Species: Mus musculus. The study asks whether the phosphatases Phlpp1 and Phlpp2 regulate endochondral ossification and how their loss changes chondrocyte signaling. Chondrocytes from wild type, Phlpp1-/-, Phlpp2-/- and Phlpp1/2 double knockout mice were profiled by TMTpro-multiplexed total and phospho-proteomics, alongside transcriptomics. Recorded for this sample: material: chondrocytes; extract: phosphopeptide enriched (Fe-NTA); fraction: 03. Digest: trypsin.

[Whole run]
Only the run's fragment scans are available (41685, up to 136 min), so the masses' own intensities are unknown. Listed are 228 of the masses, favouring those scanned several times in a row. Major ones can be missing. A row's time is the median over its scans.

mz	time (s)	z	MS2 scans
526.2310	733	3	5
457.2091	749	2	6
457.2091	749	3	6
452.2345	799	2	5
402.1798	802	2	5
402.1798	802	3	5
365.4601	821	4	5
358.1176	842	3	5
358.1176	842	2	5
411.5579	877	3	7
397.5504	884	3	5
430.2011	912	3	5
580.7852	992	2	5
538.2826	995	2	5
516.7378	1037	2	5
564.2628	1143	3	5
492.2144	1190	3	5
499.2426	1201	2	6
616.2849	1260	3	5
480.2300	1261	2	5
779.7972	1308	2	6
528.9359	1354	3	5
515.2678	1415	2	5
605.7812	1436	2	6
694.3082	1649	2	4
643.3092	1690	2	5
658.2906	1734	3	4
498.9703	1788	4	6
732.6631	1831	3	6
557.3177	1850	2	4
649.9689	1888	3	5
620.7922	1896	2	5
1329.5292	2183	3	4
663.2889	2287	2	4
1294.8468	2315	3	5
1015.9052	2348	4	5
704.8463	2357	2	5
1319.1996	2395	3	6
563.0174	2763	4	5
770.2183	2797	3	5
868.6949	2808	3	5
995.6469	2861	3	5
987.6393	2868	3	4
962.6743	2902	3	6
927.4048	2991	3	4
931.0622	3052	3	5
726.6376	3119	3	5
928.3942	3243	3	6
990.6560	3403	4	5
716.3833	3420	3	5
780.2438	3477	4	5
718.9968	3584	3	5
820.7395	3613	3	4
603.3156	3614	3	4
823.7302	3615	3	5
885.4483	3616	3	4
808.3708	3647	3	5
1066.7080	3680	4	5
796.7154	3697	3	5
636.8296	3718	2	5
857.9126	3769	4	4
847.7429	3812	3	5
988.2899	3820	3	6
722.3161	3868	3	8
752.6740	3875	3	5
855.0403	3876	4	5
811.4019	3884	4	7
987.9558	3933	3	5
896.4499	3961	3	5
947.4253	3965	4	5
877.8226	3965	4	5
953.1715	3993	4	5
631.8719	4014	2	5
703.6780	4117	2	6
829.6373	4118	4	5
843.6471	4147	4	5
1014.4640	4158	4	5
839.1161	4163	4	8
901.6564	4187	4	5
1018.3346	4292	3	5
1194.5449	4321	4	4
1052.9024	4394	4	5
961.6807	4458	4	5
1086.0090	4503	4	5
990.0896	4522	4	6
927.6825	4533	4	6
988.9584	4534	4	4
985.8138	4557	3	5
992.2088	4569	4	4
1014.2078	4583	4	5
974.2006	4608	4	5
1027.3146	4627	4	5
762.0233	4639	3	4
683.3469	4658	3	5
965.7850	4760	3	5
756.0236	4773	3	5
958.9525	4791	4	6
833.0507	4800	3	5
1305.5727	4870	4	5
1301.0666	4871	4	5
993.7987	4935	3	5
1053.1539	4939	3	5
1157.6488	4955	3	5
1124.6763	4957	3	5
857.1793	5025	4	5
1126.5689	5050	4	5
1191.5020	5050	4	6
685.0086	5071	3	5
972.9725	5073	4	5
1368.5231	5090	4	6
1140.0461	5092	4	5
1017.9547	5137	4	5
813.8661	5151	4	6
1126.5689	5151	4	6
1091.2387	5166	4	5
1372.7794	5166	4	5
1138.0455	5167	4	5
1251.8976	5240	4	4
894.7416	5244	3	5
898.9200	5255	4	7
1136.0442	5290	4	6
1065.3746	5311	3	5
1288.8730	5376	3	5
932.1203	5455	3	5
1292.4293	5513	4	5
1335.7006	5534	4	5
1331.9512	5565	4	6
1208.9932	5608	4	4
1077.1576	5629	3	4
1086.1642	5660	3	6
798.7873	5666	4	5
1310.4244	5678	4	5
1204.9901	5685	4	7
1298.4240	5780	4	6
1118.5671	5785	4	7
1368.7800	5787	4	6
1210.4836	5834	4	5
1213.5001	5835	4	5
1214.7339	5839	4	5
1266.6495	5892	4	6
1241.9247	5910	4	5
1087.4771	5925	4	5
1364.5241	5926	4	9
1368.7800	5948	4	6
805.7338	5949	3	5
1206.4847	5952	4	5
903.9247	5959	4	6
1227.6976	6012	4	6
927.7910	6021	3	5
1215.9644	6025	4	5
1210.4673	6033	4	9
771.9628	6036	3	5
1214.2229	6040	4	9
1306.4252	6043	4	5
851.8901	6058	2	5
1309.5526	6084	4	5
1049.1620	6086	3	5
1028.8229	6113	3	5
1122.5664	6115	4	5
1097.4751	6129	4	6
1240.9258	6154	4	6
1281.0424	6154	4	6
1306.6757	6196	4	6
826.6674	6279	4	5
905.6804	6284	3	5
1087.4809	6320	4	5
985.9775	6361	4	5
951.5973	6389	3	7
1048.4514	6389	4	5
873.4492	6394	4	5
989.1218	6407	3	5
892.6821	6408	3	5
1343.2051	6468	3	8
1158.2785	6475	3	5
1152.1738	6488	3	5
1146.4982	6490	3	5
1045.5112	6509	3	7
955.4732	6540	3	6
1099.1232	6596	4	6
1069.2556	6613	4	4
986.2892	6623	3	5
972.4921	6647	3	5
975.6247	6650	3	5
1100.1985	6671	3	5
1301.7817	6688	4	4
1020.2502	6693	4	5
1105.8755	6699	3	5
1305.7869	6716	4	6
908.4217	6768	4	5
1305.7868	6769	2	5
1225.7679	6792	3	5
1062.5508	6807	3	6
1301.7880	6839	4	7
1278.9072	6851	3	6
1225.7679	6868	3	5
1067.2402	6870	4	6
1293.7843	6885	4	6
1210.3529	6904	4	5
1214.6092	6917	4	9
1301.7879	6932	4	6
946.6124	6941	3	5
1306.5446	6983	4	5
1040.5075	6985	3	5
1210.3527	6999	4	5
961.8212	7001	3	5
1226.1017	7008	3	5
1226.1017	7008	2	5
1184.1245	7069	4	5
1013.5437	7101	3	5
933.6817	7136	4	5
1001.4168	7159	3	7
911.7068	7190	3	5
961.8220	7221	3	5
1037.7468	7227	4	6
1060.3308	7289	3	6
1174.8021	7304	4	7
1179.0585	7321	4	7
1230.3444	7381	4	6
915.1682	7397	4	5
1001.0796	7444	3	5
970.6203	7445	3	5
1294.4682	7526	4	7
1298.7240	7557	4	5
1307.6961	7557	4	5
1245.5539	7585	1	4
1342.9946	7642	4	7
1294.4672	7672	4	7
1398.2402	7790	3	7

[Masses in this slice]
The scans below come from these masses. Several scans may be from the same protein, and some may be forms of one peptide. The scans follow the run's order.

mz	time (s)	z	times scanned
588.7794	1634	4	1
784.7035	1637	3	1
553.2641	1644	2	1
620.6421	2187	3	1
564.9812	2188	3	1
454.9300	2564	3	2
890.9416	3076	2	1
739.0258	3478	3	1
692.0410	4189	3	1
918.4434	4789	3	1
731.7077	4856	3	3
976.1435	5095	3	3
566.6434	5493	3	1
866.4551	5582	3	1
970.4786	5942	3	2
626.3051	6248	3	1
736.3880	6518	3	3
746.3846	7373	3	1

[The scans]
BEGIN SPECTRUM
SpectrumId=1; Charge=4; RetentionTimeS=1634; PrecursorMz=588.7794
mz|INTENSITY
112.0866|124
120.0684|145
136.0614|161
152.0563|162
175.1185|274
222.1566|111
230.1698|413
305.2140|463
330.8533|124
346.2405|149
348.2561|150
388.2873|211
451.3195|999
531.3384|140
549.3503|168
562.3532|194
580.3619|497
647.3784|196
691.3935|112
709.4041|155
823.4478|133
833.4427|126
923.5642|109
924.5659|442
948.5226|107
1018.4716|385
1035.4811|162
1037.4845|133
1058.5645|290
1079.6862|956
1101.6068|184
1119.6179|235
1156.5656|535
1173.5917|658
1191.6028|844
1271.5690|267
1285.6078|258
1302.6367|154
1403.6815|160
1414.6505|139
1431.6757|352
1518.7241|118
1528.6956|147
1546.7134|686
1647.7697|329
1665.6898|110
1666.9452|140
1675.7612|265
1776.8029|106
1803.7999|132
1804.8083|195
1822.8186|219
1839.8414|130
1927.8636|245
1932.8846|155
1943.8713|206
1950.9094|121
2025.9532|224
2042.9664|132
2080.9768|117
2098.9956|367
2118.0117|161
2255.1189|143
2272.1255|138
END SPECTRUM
Annotation: 451.3195 y1 +K[+304.2071] | 580.3619 y2 +E | 709.4041 y3 +E | 823.4478 y4 +N | 647.3784 b3 +[+304.2071]-RGE | 833.4427 b5 +GE | 1271.5690 b8 +RS[+79.9663]D | 562.3532 y2-H2O | 691.3935 y3-H2O | 1058.5645 b7-H3PO4 | 1173.5917 b8-H3PO4 | 1302.6367 b9-H3PO4 | 1431.6757 b10-H3PO4 | 1803.7999 b13-H3PO4 | 112.0866 immonium R-NH3 | 305.2140 intact tag | 1804.8083 b13-H3PO4 iso1
Top candidate: [+304.2071]-RGEGERS[+79.9663]DEENEEK[+304.2071] [very high]
From: DNA-directed RNA polymerase III subunit RPC7 (Polr3g, Q6NXY9)

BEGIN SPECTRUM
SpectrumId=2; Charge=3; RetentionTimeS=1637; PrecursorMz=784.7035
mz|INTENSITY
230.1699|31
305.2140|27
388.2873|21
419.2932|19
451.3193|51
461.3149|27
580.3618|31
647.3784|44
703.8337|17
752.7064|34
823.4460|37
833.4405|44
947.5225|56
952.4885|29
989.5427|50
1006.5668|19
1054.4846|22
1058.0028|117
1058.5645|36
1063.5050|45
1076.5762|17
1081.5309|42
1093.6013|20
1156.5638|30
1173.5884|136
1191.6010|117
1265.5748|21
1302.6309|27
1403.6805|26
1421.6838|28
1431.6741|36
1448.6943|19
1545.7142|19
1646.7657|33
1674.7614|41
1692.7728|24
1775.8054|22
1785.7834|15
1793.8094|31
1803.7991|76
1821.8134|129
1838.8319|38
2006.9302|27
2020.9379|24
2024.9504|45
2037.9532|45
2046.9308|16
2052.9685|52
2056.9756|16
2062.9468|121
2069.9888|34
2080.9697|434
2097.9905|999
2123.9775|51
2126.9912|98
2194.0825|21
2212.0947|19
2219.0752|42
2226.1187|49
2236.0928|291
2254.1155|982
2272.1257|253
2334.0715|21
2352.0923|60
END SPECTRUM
The same neutral mass as scan 1, at another charge and at about the same time. Shared peaks include scan 1's b3, b5, y1, y2 and y4.
Annotation: 451.3193 y1 +K[+304.2071] | 580.3618 y2 +E | 823.4460 y4 +NE | 952.4885 y5 +E | 1081.5309 y6 +E | 461.3149 b1 +[+304.2071]-R | 647.3784 b3 +GE | 833.4405 b5 +GE | 989.5427 b6 +R | 1265.5748 y8-H3PO4 | 1421.6838 y9-H3PO4 | 1793.8094 y13-H3PO4 | 1058.5645 b7-H3PO4 | 1173.5884 b8-H3PO4 | 1302.6309 b9-H3PO4 | 1431.6741 b10-H3PO4 | 1545.7142 b11-H3PO4 | 1674.7614 b12-H3PO4 | 1803.7991 b13-H3PO4 | 2352.0923 precursor | 305.2140 intact tag
Top candidate: [+304.2071]-RGEGERS[+79.9663]DEENEEK[+304.2071] [very high]
From: DNA-directed RNA polymerase III subunit RPC7 (Polr3g, Q6NXY9)

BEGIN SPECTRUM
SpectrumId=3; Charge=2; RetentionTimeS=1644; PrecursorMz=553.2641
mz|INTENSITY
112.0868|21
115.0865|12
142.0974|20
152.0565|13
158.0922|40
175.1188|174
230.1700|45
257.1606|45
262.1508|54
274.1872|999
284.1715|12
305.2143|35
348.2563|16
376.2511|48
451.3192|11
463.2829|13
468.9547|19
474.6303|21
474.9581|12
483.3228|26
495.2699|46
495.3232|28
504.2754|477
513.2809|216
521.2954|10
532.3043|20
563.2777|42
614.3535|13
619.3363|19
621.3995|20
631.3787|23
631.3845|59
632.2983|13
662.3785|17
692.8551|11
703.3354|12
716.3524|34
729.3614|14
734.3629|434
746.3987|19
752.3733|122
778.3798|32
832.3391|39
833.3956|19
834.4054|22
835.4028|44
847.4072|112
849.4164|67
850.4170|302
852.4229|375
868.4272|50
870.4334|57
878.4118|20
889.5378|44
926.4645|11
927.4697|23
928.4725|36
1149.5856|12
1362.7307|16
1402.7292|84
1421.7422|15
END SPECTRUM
Annotation: 175.1188 y1 +R | 274.1872 y2 +V | 376.2511 b1 +[+304.2071]-A | 463.2829 b2 +S | 832.3391 b5 +S[+79.9663]SD | 158.0922 y1-NH3 | 257.1606 y2-NH3 | 632.2983 y6-H3PO4 | 532.3043 b3-H3PO4 | 619.3363 b4-H3PO4 | 734.3629 b5-H3PO4 | 348.2563 a1 | 504.2754 precursor-H3PO4++ | 112.0868 immonium R-NH3 | 305.2143 intact tag
Top candidate: [+304.2071]-ASS[+79.9663]SDVR [very low]; [+304.2071]-AS[+79.9663]SSDVR [very low]; [+304.2071]-ASSS[+79.9663]DVR [very low]
From: Utrophin (Utrn, E9Q6R7)

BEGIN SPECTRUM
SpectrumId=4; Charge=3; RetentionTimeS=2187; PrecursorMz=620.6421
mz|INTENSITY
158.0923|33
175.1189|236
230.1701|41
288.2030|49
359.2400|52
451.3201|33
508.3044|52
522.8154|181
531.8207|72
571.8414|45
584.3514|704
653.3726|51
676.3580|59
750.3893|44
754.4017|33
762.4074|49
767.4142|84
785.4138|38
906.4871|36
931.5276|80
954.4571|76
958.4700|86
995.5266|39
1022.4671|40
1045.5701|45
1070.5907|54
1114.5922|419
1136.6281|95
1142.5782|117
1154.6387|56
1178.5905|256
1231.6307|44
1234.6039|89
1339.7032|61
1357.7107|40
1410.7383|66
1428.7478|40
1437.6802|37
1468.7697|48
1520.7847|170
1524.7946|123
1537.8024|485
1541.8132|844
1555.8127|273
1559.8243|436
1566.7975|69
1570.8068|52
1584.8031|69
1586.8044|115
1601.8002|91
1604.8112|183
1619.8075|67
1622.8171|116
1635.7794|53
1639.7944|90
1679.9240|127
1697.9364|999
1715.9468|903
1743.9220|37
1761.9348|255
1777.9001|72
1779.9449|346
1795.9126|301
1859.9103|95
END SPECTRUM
Annotation: 175.1189 y1 +R | 288.2030 y2 +L | 359.2400 y3 +A | 584.3514 y5 +PQ | 995.5266 b7 | 158.0923 y1-NH3 | 653.3726 y6-H3PO4 | 767.4142 y7-H3PO4 | 676.3580 b5-CH4SO | 931.5276 b7-CH4SO | 1045.5701 b8-CH4SO | 1178.5905 b9-H3PO4 | 1437.6802 b11-CH4SO | 508.3044 a3 | 1859.9103 precursor
Top candidate: [+304.2071]-GSSM[+15.9949]GVRNS[+79.9663]PQALR [high]
From: Serine/threonine-protein kinase TAO1 (Taok1, Q5F2E8)

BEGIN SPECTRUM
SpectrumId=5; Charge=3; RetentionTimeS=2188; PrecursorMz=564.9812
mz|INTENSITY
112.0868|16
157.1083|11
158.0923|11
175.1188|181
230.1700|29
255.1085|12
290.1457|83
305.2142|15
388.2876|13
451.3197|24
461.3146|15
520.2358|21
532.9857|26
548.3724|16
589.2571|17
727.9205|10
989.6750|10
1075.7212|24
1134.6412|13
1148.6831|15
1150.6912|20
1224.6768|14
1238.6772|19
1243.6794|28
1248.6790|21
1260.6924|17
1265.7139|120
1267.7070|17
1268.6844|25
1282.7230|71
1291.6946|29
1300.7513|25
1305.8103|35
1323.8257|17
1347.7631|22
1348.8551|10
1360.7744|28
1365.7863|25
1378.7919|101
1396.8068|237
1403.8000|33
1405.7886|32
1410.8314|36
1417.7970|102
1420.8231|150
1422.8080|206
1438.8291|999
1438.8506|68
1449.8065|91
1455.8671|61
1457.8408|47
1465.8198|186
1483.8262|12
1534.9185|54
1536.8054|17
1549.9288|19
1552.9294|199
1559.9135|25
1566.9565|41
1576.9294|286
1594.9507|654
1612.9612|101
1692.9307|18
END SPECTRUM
Annotation: 175.1188 y1 +R | 290.1457 y2 +D | 520.2358 y4 +TE | 461.3146 b1 +[+304.2071]-R | 1403.8000 b6 | 157.1083 y1-H2O | 158.0923 y1-NH3 | 589.2571 y5-H3PO4 | 1134.6412 y7-H3PO4 | 989.6750 b3-NH3 | 1075.7212 b4-H3PO4 | 1305.8103 b6-H3PO4 | 1692.9307 precursor | 112.0868 immonium R-NH3 | 305.2142 intact tag
Top candidate: [+304.2071]-RLK[+304.2071]S[+79.9663]TEDR [high]
From: Transcription intermediary factor 1-alpha (Trim24, Q64127)

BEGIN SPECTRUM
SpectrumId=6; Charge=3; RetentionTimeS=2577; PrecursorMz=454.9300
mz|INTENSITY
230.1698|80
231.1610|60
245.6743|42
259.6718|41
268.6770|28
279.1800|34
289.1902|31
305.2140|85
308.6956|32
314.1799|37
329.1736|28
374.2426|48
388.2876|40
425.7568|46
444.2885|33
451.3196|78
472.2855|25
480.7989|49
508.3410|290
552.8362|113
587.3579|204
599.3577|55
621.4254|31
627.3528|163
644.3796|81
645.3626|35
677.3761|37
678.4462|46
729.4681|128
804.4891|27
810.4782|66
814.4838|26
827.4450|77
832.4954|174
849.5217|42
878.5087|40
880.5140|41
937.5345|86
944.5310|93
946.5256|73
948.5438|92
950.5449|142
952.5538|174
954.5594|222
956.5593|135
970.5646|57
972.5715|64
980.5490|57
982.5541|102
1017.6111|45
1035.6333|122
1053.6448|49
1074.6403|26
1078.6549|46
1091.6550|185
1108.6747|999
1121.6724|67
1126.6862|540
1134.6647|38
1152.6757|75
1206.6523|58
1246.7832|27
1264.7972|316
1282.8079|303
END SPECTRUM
Annotation: 451.3196 y1 +K[+304.2071] | 508.3410 y2 +G | 621.4254 y3 +L | 678.4462 y4 +G | 231.1610 b1++ +[+304.2071]-R | 259.6718 b2++ +G | 804.4891 y6-H3PO4 | 587.3579 b3-H3PO4 | 644.3796 b4-H3PO4 | 814.4838 b6-H3PO4 | 305.2140 intact tag
Top candidate: [+304.2071]-RGS[+79.9663]GLGK[+304.2071] [very high]
From: E3 ubiquitin-protein ligase TRIP12 (Trip12, G5E870)

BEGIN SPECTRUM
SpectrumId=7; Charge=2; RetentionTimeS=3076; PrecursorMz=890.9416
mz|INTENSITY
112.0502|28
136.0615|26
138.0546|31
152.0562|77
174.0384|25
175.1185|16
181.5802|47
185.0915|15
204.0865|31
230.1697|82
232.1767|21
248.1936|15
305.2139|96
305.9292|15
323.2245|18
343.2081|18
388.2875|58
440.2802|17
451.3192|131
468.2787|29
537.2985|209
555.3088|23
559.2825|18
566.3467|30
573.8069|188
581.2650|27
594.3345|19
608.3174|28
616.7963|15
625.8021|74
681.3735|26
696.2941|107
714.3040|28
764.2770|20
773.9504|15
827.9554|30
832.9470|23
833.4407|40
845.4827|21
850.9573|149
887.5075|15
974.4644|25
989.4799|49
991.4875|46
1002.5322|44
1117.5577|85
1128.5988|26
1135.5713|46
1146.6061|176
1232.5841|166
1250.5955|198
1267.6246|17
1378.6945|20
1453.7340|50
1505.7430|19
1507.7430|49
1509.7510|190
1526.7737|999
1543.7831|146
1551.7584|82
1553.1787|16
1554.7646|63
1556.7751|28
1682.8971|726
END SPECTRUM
Annotation: 451.3192 y1 +K[+304.2071] | 566.3467 y2 +D | 681.3735 y3 +D | 1146.6061 y7 | 573.8069 y7++ | 468.2787 b1 +[+304.2071]-Y | 1128.5988 y7-H2O | 608.3174 y8-H3PO4++ | 537.2985 b2-H3PO4 | 887.5075 b5-H3PO4 | 1002.5322 b6-H3PO4 | 1117.5577 b7-H3PO4 | 559.2825 b7-H3PO4++ | 1232.5841 b8-H3PO4 | 616.7963 b8-H3PO4++ | 440.2802 a1 | 581.2650 int PPRDD | 696.2941 int PPRDDD | 305.2139 intact tag
Top candidate: [+304.2071]-YS[+79.9663]PPRDDDK[+304.2071] [very high]
From: E3 ubiquitin-protein ligase TRIP12 (Trip12, G5E870)

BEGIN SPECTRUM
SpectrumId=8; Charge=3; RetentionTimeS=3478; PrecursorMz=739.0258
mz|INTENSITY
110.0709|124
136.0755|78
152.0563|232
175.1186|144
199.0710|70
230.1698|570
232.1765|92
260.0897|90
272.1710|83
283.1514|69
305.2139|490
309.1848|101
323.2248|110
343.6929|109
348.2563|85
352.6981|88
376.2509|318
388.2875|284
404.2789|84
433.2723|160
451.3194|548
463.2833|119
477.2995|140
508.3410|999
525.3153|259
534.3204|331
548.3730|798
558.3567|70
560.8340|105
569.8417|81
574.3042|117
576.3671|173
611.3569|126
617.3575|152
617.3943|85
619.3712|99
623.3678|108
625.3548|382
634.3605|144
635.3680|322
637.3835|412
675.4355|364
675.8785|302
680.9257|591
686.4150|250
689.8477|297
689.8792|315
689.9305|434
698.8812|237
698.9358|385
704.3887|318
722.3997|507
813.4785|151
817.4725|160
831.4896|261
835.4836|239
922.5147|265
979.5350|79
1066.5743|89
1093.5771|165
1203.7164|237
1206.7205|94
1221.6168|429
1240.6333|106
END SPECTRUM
Annotation: 451.3194 y1 +K[+304.2071] | 508.3410 y2 +G | 637.3835 y3 +E | 376.2509 b1 +[+304.2071]-A | 463.2833 b2 +S | 534.3204 b3 +A | 635.3680 b4 +T | 722.3997 b5 +S | 835.4836 b6 +L | 922.5147 b7 +S | 979.5350 b8 +G | 1066.5743 b9 +S | 619.3712 y3-H2O | 617.3575 b4-H2O | 704.3887 b5-H2O | 817.4725 b6-H2O | 348.2563 a1 | 260.0897 int GSD | 305.2139 intact tag
Top candidate: [+304.2071]-ASATSLSGSDS[+79.9663]ETEGK[+304.2071] [low]; [+304.2071]-ASATSLSGSDSET[+79.9663]EGK[+304.2071] [very low]; [+304.2071]-ASATSLSGS[+79.9663]DSETEGK[+304.2071] [very low]
From: Cap-specific mRNA (nucleoside-2'-O-)-methyltransferase 1 (Cmtr1, Q9DBC3)

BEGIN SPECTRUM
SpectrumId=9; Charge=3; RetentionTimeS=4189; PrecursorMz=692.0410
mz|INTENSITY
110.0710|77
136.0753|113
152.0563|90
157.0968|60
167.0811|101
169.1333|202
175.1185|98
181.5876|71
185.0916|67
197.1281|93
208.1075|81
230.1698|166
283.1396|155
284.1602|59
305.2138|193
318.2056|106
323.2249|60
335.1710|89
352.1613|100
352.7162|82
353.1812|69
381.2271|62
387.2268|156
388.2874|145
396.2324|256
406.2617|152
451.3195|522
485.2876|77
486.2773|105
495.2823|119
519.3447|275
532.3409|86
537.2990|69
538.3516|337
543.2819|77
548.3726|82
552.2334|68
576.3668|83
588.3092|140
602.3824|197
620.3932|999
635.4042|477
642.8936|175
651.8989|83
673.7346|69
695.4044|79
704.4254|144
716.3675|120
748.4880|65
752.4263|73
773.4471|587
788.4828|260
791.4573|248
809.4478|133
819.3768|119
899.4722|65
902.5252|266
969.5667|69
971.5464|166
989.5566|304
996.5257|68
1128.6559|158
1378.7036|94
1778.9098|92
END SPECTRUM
Annotation: 451.3195 y1 +K[+304.2071] | 538.3516 y2 +S | 635.4042 y3 +P | 318.2056 y3++ | 543.2819 y7++ | 406.2617 b1 +[+304.2071]-T | 519.3447 b2 +L | 620.3932 b3 +T | 788.4828 b5 +PA | 902.5252 b6 +N | 989.5566 b7 +S | 704.4254 y4-H3PO4 | 352.7162 y4-H3PO4++ | 791.4573 y5-H3PO4 | 396.2324 y5-H3PO4++ | 602.3824 b3-H2O | 971.5464 b7-H2O | 157.0968 int SP-CO | 167.0811 int SP-H2O | 169.1333 int PV-CO | 185.0916 int SP | 197.1281 int PV | 283.1396 int PAN | 284.1602 int SPV | 305.2138 intact tag
Top candidate: [+304.2071]-TLTPANSPVSS[+79.9663]PSK[+304.2071] [very high]
From: Fizzy-related protein homolog (Fzr1, Q9R1K5)

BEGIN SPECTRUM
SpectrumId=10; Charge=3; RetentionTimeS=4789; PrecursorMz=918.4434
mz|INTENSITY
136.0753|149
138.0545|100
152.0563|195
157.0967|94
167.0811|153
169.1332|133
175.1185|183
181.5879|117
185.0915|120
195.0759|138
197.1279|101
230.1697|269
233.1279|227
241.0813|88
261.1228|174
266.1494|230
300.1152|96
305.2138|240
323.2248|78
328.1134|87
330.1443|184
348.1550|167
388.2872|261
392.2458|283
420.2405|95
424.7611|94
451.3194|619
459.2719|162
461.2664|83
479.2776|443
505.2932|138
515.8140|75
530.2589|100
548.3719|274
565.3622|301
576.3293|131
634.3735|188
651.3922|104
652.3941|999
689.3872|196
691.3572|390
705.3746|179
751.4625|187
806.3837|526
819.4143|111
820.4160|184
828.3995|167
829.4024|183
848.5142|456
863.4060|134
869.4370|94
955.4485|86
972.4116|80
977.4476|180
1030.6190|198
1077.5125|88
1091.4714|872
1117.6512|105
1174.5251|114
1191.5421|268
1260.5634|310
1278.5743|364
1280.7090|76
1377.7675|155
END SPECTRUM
Annotation: 451.3194 y1 +K[+304.2071] | 565.3622 y2 +N | 652.3941 y3 +S | 751.4625 y4 +V | 848.5142 y5 +P | 424.7611 y5++ | 392.2458 b1 +[+304.2071]-S | 479.2776 b2 +S | 576.3293 b3 +P | 691.3572 b4 +D | 806.3837 b5 +D | 863.4060 b6 +G | 977.4476 b7 +N | 1191.5421 b9 +DV | 1278.5743 b10 +S | 459.2719 y6-H3PO4++ | 1030.6190 y7-H3PO4 | 515.8140 y7-H3PO4++ | 1117.6512 y8-H3PO4 | 1280.7090 y9-H3PO4 | 1377.7675 y10-H3PO4 | 689.3872 y10-H3PO4++ | 461.2664 b2-H2O | 1174.5251 b9-NH3 | 1260.5634 b10-H2O | 157.0967 int SP-CO | 167.0811 int SP-H2O | 169.1332 int PV-CO | 185.0915 int SP | 197.1279 int PV | 233.1279 int PY-CO | 261.1228 int PY | 328.1134 int PDD | 330.1443 int SPY-H2O | 348.1550 int SPY | 136.0753 immonium Y | 305.2138 intact tag
Top candidate: [+304.2071]-SSPDDGNDVSPYSLS[+79.9663]PVSNK[+304.2071] [very high]
From: Fizzy-related protein homolog (Fzr1, Q9R1K5)

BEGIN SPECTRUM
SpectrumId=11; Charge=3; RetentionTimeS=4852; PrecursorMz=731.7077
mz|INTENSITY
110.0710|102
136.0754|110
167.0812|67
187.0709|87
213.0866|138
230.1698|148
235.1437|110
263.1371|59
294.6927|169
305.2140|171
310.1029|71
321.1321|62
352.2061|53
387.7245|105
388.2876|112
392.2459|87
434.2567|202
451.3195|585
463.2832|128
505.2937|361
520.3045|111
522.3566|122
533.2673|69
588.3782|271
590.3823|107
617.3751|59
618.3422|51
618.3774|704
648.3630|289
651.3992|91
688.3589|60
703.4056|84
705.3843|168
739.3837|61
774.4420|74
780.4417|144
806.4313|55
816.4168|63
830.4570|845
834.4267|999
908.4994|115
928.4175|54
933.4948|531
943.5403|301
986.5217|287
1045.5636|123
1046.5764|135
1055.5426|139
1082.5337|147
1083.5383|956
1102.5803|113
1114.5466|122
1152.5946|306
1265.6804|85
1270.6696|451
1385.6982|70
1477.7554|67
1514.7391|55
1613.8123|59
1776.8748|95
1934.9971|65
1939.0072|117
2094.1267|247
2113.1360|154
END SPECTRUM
Annotation: 451.3195 y1 +K[+304.2071] | 588.3782 y2 +H | 294.6927 y2++ | 703.4056 y3 +D | 352.2061 y3++ | 774.4420 y4 +A | 387.7245 y4++ | 986.5217 y6 +PD | 434.2567 b1 +[+304.2071]-E | 505.2937 b2 +A | 618.3774 b3 +L | 830.4570 b5 +PD | 943.5403 b6 +L | 1055.5426 y7-H3PO4 | 1152.5946 y8-H3PO4 | 1265.6804 y9-H3PO4 | 1477.7554 y11-H3PO4 | 739.3837 y11-H3PO4++ | 590.3823 a3 | 187.0709 int DA | 213.0866 int PD | 110.0710 immonium H | 305.2140 intact tag
Top candidate: [+304.2071]-EALPDLPS[+79.9663]PDADHK[+304.2071] [very high]
From: Centromere/kinetochore protein zw10 homolog (Zw10, O54692)

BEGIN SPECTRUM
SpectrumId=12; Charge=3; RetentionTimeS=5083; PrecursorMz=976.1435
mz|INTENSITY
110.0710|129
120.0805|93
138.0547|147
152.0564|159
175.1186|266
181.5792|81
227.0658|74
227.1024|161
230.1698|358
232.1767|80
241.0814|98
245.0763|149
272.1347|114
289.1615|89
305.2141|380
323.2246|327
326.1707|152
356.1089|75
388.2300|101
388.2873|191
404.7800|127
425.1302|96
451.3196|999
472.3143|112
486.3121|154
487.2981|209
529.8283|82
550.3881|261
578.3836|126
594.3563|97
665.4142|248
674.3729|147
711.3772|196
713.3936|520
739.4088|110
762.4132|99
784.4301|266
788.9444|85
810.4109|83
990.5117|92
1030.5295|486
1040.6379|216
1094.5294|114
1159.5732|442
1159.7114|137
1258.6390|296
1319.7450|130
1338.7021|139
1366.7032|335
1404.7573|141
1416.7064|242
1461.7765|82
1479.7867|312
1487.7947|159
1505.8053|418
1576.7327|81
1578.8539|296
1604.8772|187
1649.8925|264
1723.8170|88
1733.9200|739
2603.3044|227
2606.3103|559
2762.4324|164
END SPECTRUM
Annotation: 175.1186 y1 +R | 289.1615 y2 +N | 388.2300 y3 +V | 487.2981 y4 +V | 713.3936 y6 +PE | 784.4301 y7 +A | 1094.5294 y9 +YM[+15.9949] | 404.7800 b2++ +[+304.2071]-K[+304.2071]A | 486.3121 b3++ +Y | 272.1347 y2-NH3 | 1030.5295 y9-CH4SO | 1159.5732 y10-CH4SO | 1258.6390 y11-CH4SO | 1416.7064 y13-CH4SO | 1576.7327 y14-CH4SO | 1723.8170 y15-CH4SO | 1040.6379 b4-H3PO4 | 594.3563 b5-H3PO4++ | 674.3729 b6-H3PO4++ | 1404.7573 b7-H3PO4 | 1505.8053 b8-H3PO4 | 1604.8772 b9-H3PO4 | 1733.9200 b10-H3PO4 | 326.1707 int PEV | 120.0805 immonium F | 305.2141 intact tag
Top candidate: [+304.2071]-K[+304.2071]AYS[+79.9663]FC[+57.0215]GTVEYM[+15.9949]APEVVNR selected as M+1 [high]
From: Ribosomal protein S6 kinase alpha-6 (Rps6ka6, Q7TPS0) (or a close relative)

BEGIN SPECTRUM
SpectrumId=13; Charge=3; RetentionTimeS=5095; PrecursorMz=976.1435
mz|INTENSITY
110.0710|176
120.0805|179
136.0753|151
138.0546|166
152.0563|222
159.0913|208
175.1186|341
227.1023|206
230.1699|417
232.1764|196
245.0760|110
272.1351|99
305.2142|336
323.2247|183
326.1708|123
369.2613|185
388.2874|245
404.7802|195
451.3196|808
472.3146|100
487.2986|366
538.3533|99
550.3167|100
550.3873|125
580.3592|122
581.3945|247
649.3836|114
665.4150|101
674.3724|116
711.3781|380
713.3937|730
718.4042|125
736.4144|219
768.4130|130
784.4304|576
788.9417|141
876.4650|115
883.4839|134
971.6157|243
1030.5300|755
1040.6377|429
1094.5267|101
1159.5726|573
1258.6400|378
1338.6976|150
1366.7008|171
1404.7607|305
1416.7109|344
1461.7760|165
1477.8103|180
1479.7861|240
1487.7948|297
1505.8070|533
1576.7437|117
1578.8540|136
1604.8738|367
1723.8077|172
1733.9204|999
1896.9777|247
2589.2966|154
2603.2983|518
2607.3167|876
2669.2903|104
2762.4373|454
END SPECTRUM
Annotation: 175.1186 y1 +R | 487.2986 y4 +VVN | 713.3937 y6 +PE | 784.4304 y7 +A | 1094.5267 y9 +YM[+15.9949] | 369.2613 b1++ +[+304.2071]-K[+304.2071] | 404.7802 b2++ +A | 971.6157 b3 +Y | 272.1351 y2-NH3 | 1030.5300 y9-CH4SO | 1159.5726 y10-CH4SO | 1258.6400 y11-CH4SO | 1416.7109 y13-CH4SO | 1576.7437 y14-CH4SO | 1723.8077 y15-CH4SO | 1040.6377 b4-H3PO4 | 674.3724 b6-H3PO4++ | 1404.7607 b7-H3PO4 | 1505.8070 b8-H3PO4 | 1604.8738 b9-H3PO4 | 1733.9204 b10-H3PO4 | 1896.9777 b11-H3PO4 | 326.1708 int PEV | 120.0805 immonium F | 136.0753 immonium Y | 305.2142 intact tag
Top candidate: [+304.2071]-K[+304.2071]AYS[+79.9663]FC[+57.0215]GTVEYM[+15.9949]APEVVNR selected as M+1 [high]
From: Ribosomal protein S6 kinase alpha-6 (Rps6ka6, Q7TPS0) (or a close relative)

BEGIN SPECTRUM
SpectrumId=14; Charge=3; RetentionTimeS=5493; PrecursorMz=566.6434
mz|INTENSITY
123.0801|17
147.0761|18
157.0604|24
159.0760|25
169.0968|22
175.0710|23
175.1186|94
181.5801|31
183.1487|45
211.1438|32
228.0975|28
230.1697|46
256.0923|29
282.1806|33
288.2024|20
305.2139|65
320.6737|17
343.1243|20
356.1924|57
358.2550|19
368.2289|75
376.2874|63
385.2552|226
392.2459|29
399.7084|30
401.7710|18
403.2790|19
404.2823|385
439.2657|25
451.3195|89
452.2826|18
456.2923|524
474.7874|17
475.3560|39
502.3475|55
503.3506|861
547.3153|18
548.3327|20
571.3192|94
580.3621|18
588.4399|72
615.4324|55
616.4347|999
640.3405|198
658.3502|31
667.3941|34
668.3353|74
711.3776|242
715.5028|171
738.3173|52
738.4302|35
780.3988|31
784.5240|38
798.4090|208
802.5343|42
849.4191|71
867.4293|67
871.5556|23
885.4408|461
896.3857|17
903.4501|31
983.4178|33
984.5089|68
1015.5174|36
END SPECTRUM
Annotation: 175.1186 y1 +R | 288.2024 y2 +L | 385.2552 y3 +P | 456.2923 y4 +A | 571.3192 y5 +D | 738.3173 y6 +S[+79.9663] | 896.3857 y8 +SA | 983.4178 y9 +S | 404.2823 b1 +[+304.2071]-V | 503.3506 b2 +V | 616.4347 b3 +L | 715.5028 b4 +V | 802.5343 b5 +S | 368.2289 y3-NH3 | 439.2657 y4-NH3 | 640.3405 y6-H3PO4 | 320.6737 y6-H3PO4++ | 711.3776 y7-H3PO4 | 356.1924 y7-H3PO4++ | 798.4090 y8-H3PO4 | 399.7084 y8-H3PO4++ | 885.4408 y9-H3PO4 | 984.5089 y10-H3PO4 | 784.5240 b5-H2O | 871.5556 b6-H2O | 376.2874 a1 | 475.3560 a2 | 588.4399 a3 | 147.0761 int SS-CO | 157.0604 int SS-H2O | 159.0760 int SA | 169.0968 int AP | 175.0710 int SS | 183.1487 int PL-CO | 211.1438 int PL | 282.1806 int APL | 305.2139 intact tag
Top candidate: [+304.2071]-VVLVSSAS[+79.9663]DAPLR [very high]
From: Utrophin (Utrn, E9Q6R7)

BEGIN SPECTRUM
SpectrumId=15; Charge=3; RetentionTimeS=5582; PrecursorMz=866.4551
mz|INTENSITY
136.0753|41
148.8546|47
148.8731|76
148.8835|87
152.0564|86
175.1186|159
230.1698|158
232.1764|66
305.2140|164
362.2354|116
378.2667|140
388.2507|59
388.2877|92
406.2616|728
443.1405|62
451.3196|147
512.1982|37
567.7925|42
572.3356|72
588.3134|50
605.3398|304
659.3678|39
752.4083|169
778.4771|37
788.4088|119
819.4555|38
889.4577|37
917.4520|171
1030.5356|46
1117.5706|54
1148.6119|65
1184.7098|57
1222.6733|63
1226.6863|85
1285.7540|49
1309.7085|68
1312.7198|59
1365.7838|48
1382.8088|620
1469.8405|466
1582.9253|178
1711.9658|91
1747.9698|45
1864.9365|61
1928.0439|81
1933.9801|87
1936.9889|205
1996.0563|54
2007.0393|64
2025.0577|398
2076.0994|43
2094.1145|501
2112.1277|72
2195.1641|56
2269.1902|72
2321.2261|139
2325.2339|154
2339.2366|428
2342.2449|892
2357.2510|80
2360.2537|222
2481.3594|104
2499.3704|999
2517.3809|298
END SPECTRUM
Annotation: 175.1186 y1 +R | 605.3398 y5 | 752.4083 y6 +F | 1184.7098 y7 +K[+304.2071] | 1285.7540 y8 +T | 1382.8088 y9 +P | 1469.8405 y10 +S | 1582.9253 y11 +I | 1711.9658 y12 +E | 1928.0439 y14 +SE | 406.2616 b1 +[+304.2071]-T | 588.3134 y5-NH3 | 1365.7838 y9-NH3 | 2094.1145 y16-H3PO4 | 572.3356 b3-H3PO4 | 659.3678 b4-H3PO4 | 788.4088 b5-H3PO4 | 917.4520 b6-H3PO4 | 1030.5356 b7-H3PO4 | 1117.5706 b8-H3PO4 | 1747.9698 b11-H3PO4 | 378.2667 a1 | 778.4771 int PTK[+304.2071]F | 136.0753 immonium Y | 305.2140 intact tag
Top candidate: [+304.2071]-TPS[+79.9663]SEEISPTK[+304.2071]FPGLYR [moderate]; [+304.2071]-TPSS[+79.9663]EEISPTK[+304.2071]FPGLYR [very low]
From: RalA-binding protein 1 (Ralbp1, Q62172)

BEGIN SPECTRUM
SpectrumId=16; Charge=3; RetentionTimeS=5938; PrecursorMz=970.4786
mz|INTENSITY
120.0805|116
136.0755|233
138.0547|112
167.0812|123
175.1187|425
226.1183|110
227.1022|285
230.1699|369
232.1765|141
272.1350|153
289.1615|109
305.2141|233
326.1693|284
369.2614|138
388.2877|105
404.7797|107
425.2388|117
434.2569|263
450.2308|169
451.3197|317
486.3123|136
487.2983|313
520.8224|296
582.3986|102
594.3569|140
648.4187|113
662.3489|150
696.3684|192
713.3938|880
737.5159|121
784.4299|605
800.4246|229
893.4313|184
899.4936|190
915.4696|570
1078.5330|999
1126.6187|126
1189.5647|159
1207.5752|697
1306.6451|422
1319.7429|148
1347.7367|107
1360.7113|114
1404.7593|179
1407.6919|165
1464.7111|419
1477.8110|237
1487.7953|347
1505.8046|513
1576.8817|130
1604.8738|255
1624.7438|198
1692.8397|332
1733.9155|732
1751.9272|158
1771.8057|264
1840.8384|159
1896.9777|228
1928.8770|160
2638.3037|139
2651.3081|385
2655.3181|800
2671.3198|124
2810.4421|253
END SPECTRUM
Annotation: 175.1187 y1 +R | 289.1615 y2 +N | 487.2983 y4 +VV | 713.3938 y6 +PE | 784.4299 y7 +A | 915.4696 y8 +M | 1078.5330 y9 +Y | 1207.5752 y10 +E | 1306.6451 y11 +V | 1407.6919 y12 +T | 1464.7111 y13 +G | 1624.7438 y14 +C[+57.0215] | 1771.8057 y15 +F | 737.5159 b1 +[+304.2071]-K[+304.2071] | 369.2614 b1++ | 404.7797 b2++ +A | 486.3123 b3++ +Y | 272.1350 y2-NH3 | 696.3684 y6-NH3 | 1189.5647 y10-H2O | 1840.8384 y16-H3PO4 | 520.8224 b4-H3PO4++ | 594.3569 b5-H3PO4++ | 1347.7367 b6-H3PO4 | 1404.7593 b7-H3PO4 | 1505.8046 b8-H3PO4 | 1604.8738 b9-H3PO4 | 1733.9155 b10-H3PO4 | 1896.9777 b11-H3PO4 | 227.1022 int PE | 326.1693 int PEV | 425.2388 int PEVV | 120.0805 immonium F | 136.0755 immonium Y | 305.2141 intact tag
Top candidate: [+304.2071]-K[+304.2071]AYS[+79.9663]FC[+57.0215]GTVEYMAPEVVNR [very high]
From: Ribosomal protein S6 kinase alpha-6 (Rps6ka6, Q7TPS0) (or a close relative)

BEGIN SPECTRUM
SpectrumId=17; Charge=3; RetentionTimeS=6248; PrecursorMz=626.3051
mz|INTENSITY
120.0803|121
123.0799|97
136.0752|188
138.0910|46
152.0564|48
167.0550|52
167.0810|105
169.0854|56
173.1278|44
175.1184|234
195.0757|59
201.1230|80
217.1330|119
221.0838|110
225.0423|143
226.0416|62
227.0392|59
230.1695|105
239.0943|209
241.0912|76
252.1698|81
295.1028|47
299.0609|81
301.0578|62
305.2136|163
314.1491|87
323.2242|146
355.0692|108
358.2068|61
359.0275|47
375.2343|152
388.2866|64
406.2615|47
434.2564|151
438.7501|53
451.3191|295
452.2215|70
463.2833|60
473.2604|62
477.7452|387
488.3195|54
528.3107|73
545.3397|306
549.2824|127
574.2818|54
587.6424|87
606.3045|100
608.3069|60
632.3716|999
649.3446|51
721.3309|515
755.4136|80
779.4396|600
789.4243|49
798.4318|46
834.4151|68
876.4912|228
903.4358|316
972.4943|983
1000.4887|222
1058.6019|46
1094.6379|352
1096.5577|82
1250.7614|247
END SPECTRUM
Annotation: 175.1184 y1 +R | 375.2343 y3 +SL | 488.3195 y4 +I | 545.3397 y5 +G | 632.3716 y6 +S | 779.4396 y7 +F | 876.4912 y8 +P | 438.7501 y8++ | 434.2564 b1 +[+304.2071]-E | 549.2824 b2 +N[+0.9840] | 606.3045 b3 +G | 721.3309 b4 +D | 834.4151 b5 +L | 358.2068 y3-NH3 | 528.3107 y5-NH3 | 473.2604 y9-H3PO4++ | 1058.6019 y10-H3PO4 | 903.4358 b6-H3PO4 | 1000.4887 b7-H3PO4 | 406.2615 a1 | 173.1278 int IS-CO | 201.1230 int IS | 120.0803 immonium F | 305.2136 intact tag
Top candidate: [+304.2071]-EN[+0.9840]GDLS[+79.9663]PFSGISLR [high]
From: 1-phosphatidylinositol 4,5-bisphosphate phosphodiesterase gamma-1 (Plcg1, Q62077)

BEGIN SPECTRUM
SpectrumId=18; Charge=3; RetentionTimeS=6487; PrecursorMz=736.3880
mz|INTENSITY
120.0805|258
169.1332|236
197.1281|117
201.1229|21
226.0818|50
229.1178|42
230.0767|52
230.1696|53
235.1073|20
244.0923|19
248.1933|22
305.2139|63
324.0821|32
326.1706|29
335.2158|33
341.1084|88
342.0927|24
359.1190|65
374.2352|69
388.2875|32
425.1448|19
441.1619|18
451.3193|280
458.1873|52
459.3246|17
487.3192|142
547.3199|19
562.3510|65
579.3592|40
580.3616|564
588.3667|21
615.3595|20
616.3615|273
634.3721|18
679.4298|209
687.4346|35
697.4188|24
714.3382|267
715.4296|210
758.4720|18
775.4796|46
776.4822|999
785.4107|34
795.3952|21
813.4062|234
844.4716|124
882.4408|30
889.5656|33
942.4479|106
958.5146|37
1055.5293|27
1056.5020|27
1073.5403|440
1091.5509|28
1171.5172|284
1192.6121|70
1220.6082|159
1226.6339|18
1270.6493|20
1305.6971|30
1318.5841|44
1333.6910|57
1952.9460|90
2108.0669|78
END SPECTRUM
Annotation: 451.3193 y1 +K[+304.2071] | 580.3616 y2 +E | 679.4298 y3 +V | 776.4822 y4 +P | 889.5656 y5 +L | 714.3382 b3 +[+304.2071]-S[+79.9663]IE | 813.4062 b4 +V | 942.4479 b5 +E | 1171.5172 b7 +ND | 1318.5841 b8 +F | 562.3510 y2-H2O | 758.4720 y4-H2O | 487.3192 b2-H3PO4 | 616.3615 b3-H3PO4 | 715.4296 b4-H3PO4 | 795.3952 b4-H2O | 844.4716 b5-H3PO4 | 958.5146 b6-H3PO4 | 1073.5403 b7-H3PO4 | 1220.6082 b8-H3PO4 | 1333.6910 b9-H3PO4 | 785.4107 a4 | 169.1332 int PV-CO | 197.1281 int PV | 201.1229 int EV-CO | 226.0818 int EN-H2O | 229.1178 int EV | 230.0767 int ND | 244.0923 int EN | 326.1706 int PVE | 341.1084 int END-H2O | 359.1190 int END | 458.1873 int VEND | 120.0805 immonium F | 305.2139 intact tag
Top candidate: [+304.2071]-S[+79.9663]IEVENDFLPVEK[+304.2071] [very high]
From: SH3 domain-containing kinase-binding protein 1 (Sh3kbp1, Q8R550)

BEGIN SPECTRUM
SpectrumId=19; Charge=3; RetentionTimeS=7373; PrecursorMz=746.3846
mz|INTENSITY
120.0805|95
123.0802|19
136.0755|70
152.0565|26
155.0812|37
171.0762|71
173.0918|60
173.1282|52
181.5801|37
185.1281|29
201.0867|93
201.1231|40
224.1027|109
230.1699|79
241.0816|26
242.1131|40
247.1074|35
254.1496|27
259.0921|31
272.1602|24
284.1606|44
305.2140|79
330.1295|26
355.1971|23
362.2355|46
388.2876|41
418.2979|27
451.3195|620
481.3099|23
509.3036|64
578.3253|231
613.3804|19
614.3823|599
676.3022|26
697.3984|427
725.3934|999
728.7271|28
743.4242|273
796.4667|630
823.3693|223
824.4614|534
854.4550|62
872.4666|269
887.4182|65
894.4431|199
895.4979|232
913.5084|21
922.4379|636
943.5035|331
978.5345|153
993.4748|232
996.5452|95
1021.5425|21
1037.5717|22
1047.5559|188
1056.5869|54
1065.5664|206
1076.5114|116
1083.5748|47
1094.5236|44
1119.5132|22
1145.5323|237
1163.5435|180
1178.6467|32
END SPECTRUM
Annotation: 451.3195 y1 +K[+304.2071] | 614.3823 y2 +Y | 743.4242 y3 +E | 872.4666 y4 +E | 943.5035 y5 +A | 1056.5869 y6 +I | 362.2355 b1 +[+304.2071]-G | 509.3036 b2 +F | 676.3022 b3 +S[+79.9663] | 823.3693 b4 +F | 922.4379 b5 +V | 993.4748 b6 +A | 1094.5236 b7 +T | 854.4550 y4-H2O | 578.3253 b3-H3PO4 | 725.3934 b4-H3PO4 | 824.4614 b5-H3PO4 | 895.4979 b6-H3PO4 | 996.5452 b7-H3PO4 | 1076.5114 b7-H2O | 1083.5748 b8-H3PO4 | 1163.5435 b8-H2O | 481.3099 a2 | 894.4431 a5 | 155.0812 int AT-H2O | 173.0918 int AT | 173.1282 int SI-CO | 185.1281 int IA | 201.0867 int AE | 201.1231 int SI | 241.0816 int EE-H2O | 254.1496 int VAT-H2O | 259.0921 int EE | 272.1602 int VAT | 330.1295 int AEE | 120.0805 immonium F | 136.0755 immonium Y | 305.2140 intact tag
Top candidate: [+304.2071]-GFS[+79.9663]FVATSIAEEYK[+304.2071] [very high]
From: Ribosomal protein S6 kinase alpha-6 (Rps6ka6, Q7TPS0)

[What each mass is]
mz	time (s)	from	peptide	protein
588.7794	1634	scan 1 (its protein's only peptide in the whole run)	[+304.2071]-RGEGERS[+79.9663]DEENEEK[+304.2071]	Polr3g (rests on one peptide)
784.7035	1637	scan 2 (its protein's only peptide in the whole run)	[+304.2071]-RGEGERS[+79.9663]DEENEEK[+304.2071]	Polr3g (rests on one peptide)
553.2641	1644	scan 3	[+304.2071]-ASS[+79.9663]SDVR (site uncertain)	Utrn
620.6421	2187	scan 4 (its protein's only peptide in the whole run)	[+304.2071]-GSSM[+15.9949]GVRNS[+79.9663]PQALR	Taok1 (rests on one peptide)
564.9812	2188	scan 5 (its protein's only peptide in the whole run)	[+304.2071]-RLK[+304.2071]S[+79.9663]TEDR	Trim24 (rests on one peptide)
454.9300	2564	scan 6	[+304.2071]-RGS[+79.9663]GLGK[+304.2071]	Trip12
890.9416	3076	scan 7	[+304.2071]-YS[+79.9663]PPRDDDK[+304.2071]	Trip12
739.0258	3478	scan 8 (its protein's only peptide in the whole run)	[+304.2071]-ASATSLSGSDS[+79.9663]ETEGK[+304.2071] (site uncertain)	Cmtr1 (rests on one peptide)
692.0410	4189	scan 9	[+304.2071]-TLTPANSPVSS[+79.9663]PSK[+304.2071]	Fzr1
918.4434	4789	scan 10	[+304.2071]-SSPDDGNDVSPYSLS[+79.9663]PVSNK[+304.2071]	Fzr1
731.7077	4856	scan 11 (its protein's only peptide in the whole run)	[+304.2071]-EALPDLPS[+79.9663]PDADHK[+304.2071]	Zw10 (rests on one peptide)
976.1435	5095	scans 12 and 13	[+304.2071]-K[+304.2071]AYS[+79.9663]FC[+57.0215]GTVEYM[+15.9949]APEVVNR selected as M+1	Rps6ka6 (or a close relative)
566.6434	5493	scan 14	[+304.2071]-VVLVSSAS[+79.9663]DAPLR	Utrn
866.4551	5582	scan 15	[+304.2071]-TPS[+79.9663]SEEISPTK[+304.2071]FPGLYR (site uncertain)	Ralbp1
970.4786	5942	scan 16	[+304.2071]-K[+304.2071]AYS[+79.9663]FC[+57.0215]GTVEYMAPEVVNR	Rps6ka6 (or a close relative)
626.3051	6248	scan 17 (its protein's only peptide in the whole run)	[+304.2071]-EN[+0.9840]GDLS[+79.9663]PFSGISLR	Plcg1 (rests on one peptide)
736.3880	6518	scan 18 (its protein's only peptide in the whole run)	[+304.2071]-S[+79.9663]IEVENDFLPVEK[+304.2071]	Sh3kbp1 (rests on one peptide)
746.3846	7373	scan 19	[+304.2071]-GFS[+79.9663]FVATSIAEEYK[+304.2071]	Rps6ka6

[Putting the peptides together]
- Scans 3 and 14: 2 peptides of Utrophin (Utrn, E9Q6R7). These scans cover residues 2206-2218 and 2295-2301 of its 3430 residues.
- Scans 6 and 7: 2 peptides of E3 ubiquitin-protein ligase TRIP12 (Trip12, G5E870). These scans cover residues 338-344 and 1048-1056 of its 2025 residues.
- Scans 9 and 10: 2 peptides of Fizzy-related protein homolog (Fzr1, Q9R1K5). These scans cover residues 30-43 and 137-156 of its 493 residues.
- Scans 12, 13, 16 and 19: 2 peptides of Ribosomal protein S6 kinase alpha-6 (Rps6ka6, Q7TPS0). These scans cover residues 249-267 and 407-420 of its 764 residues. 1 of the peptides could also come from a close relative.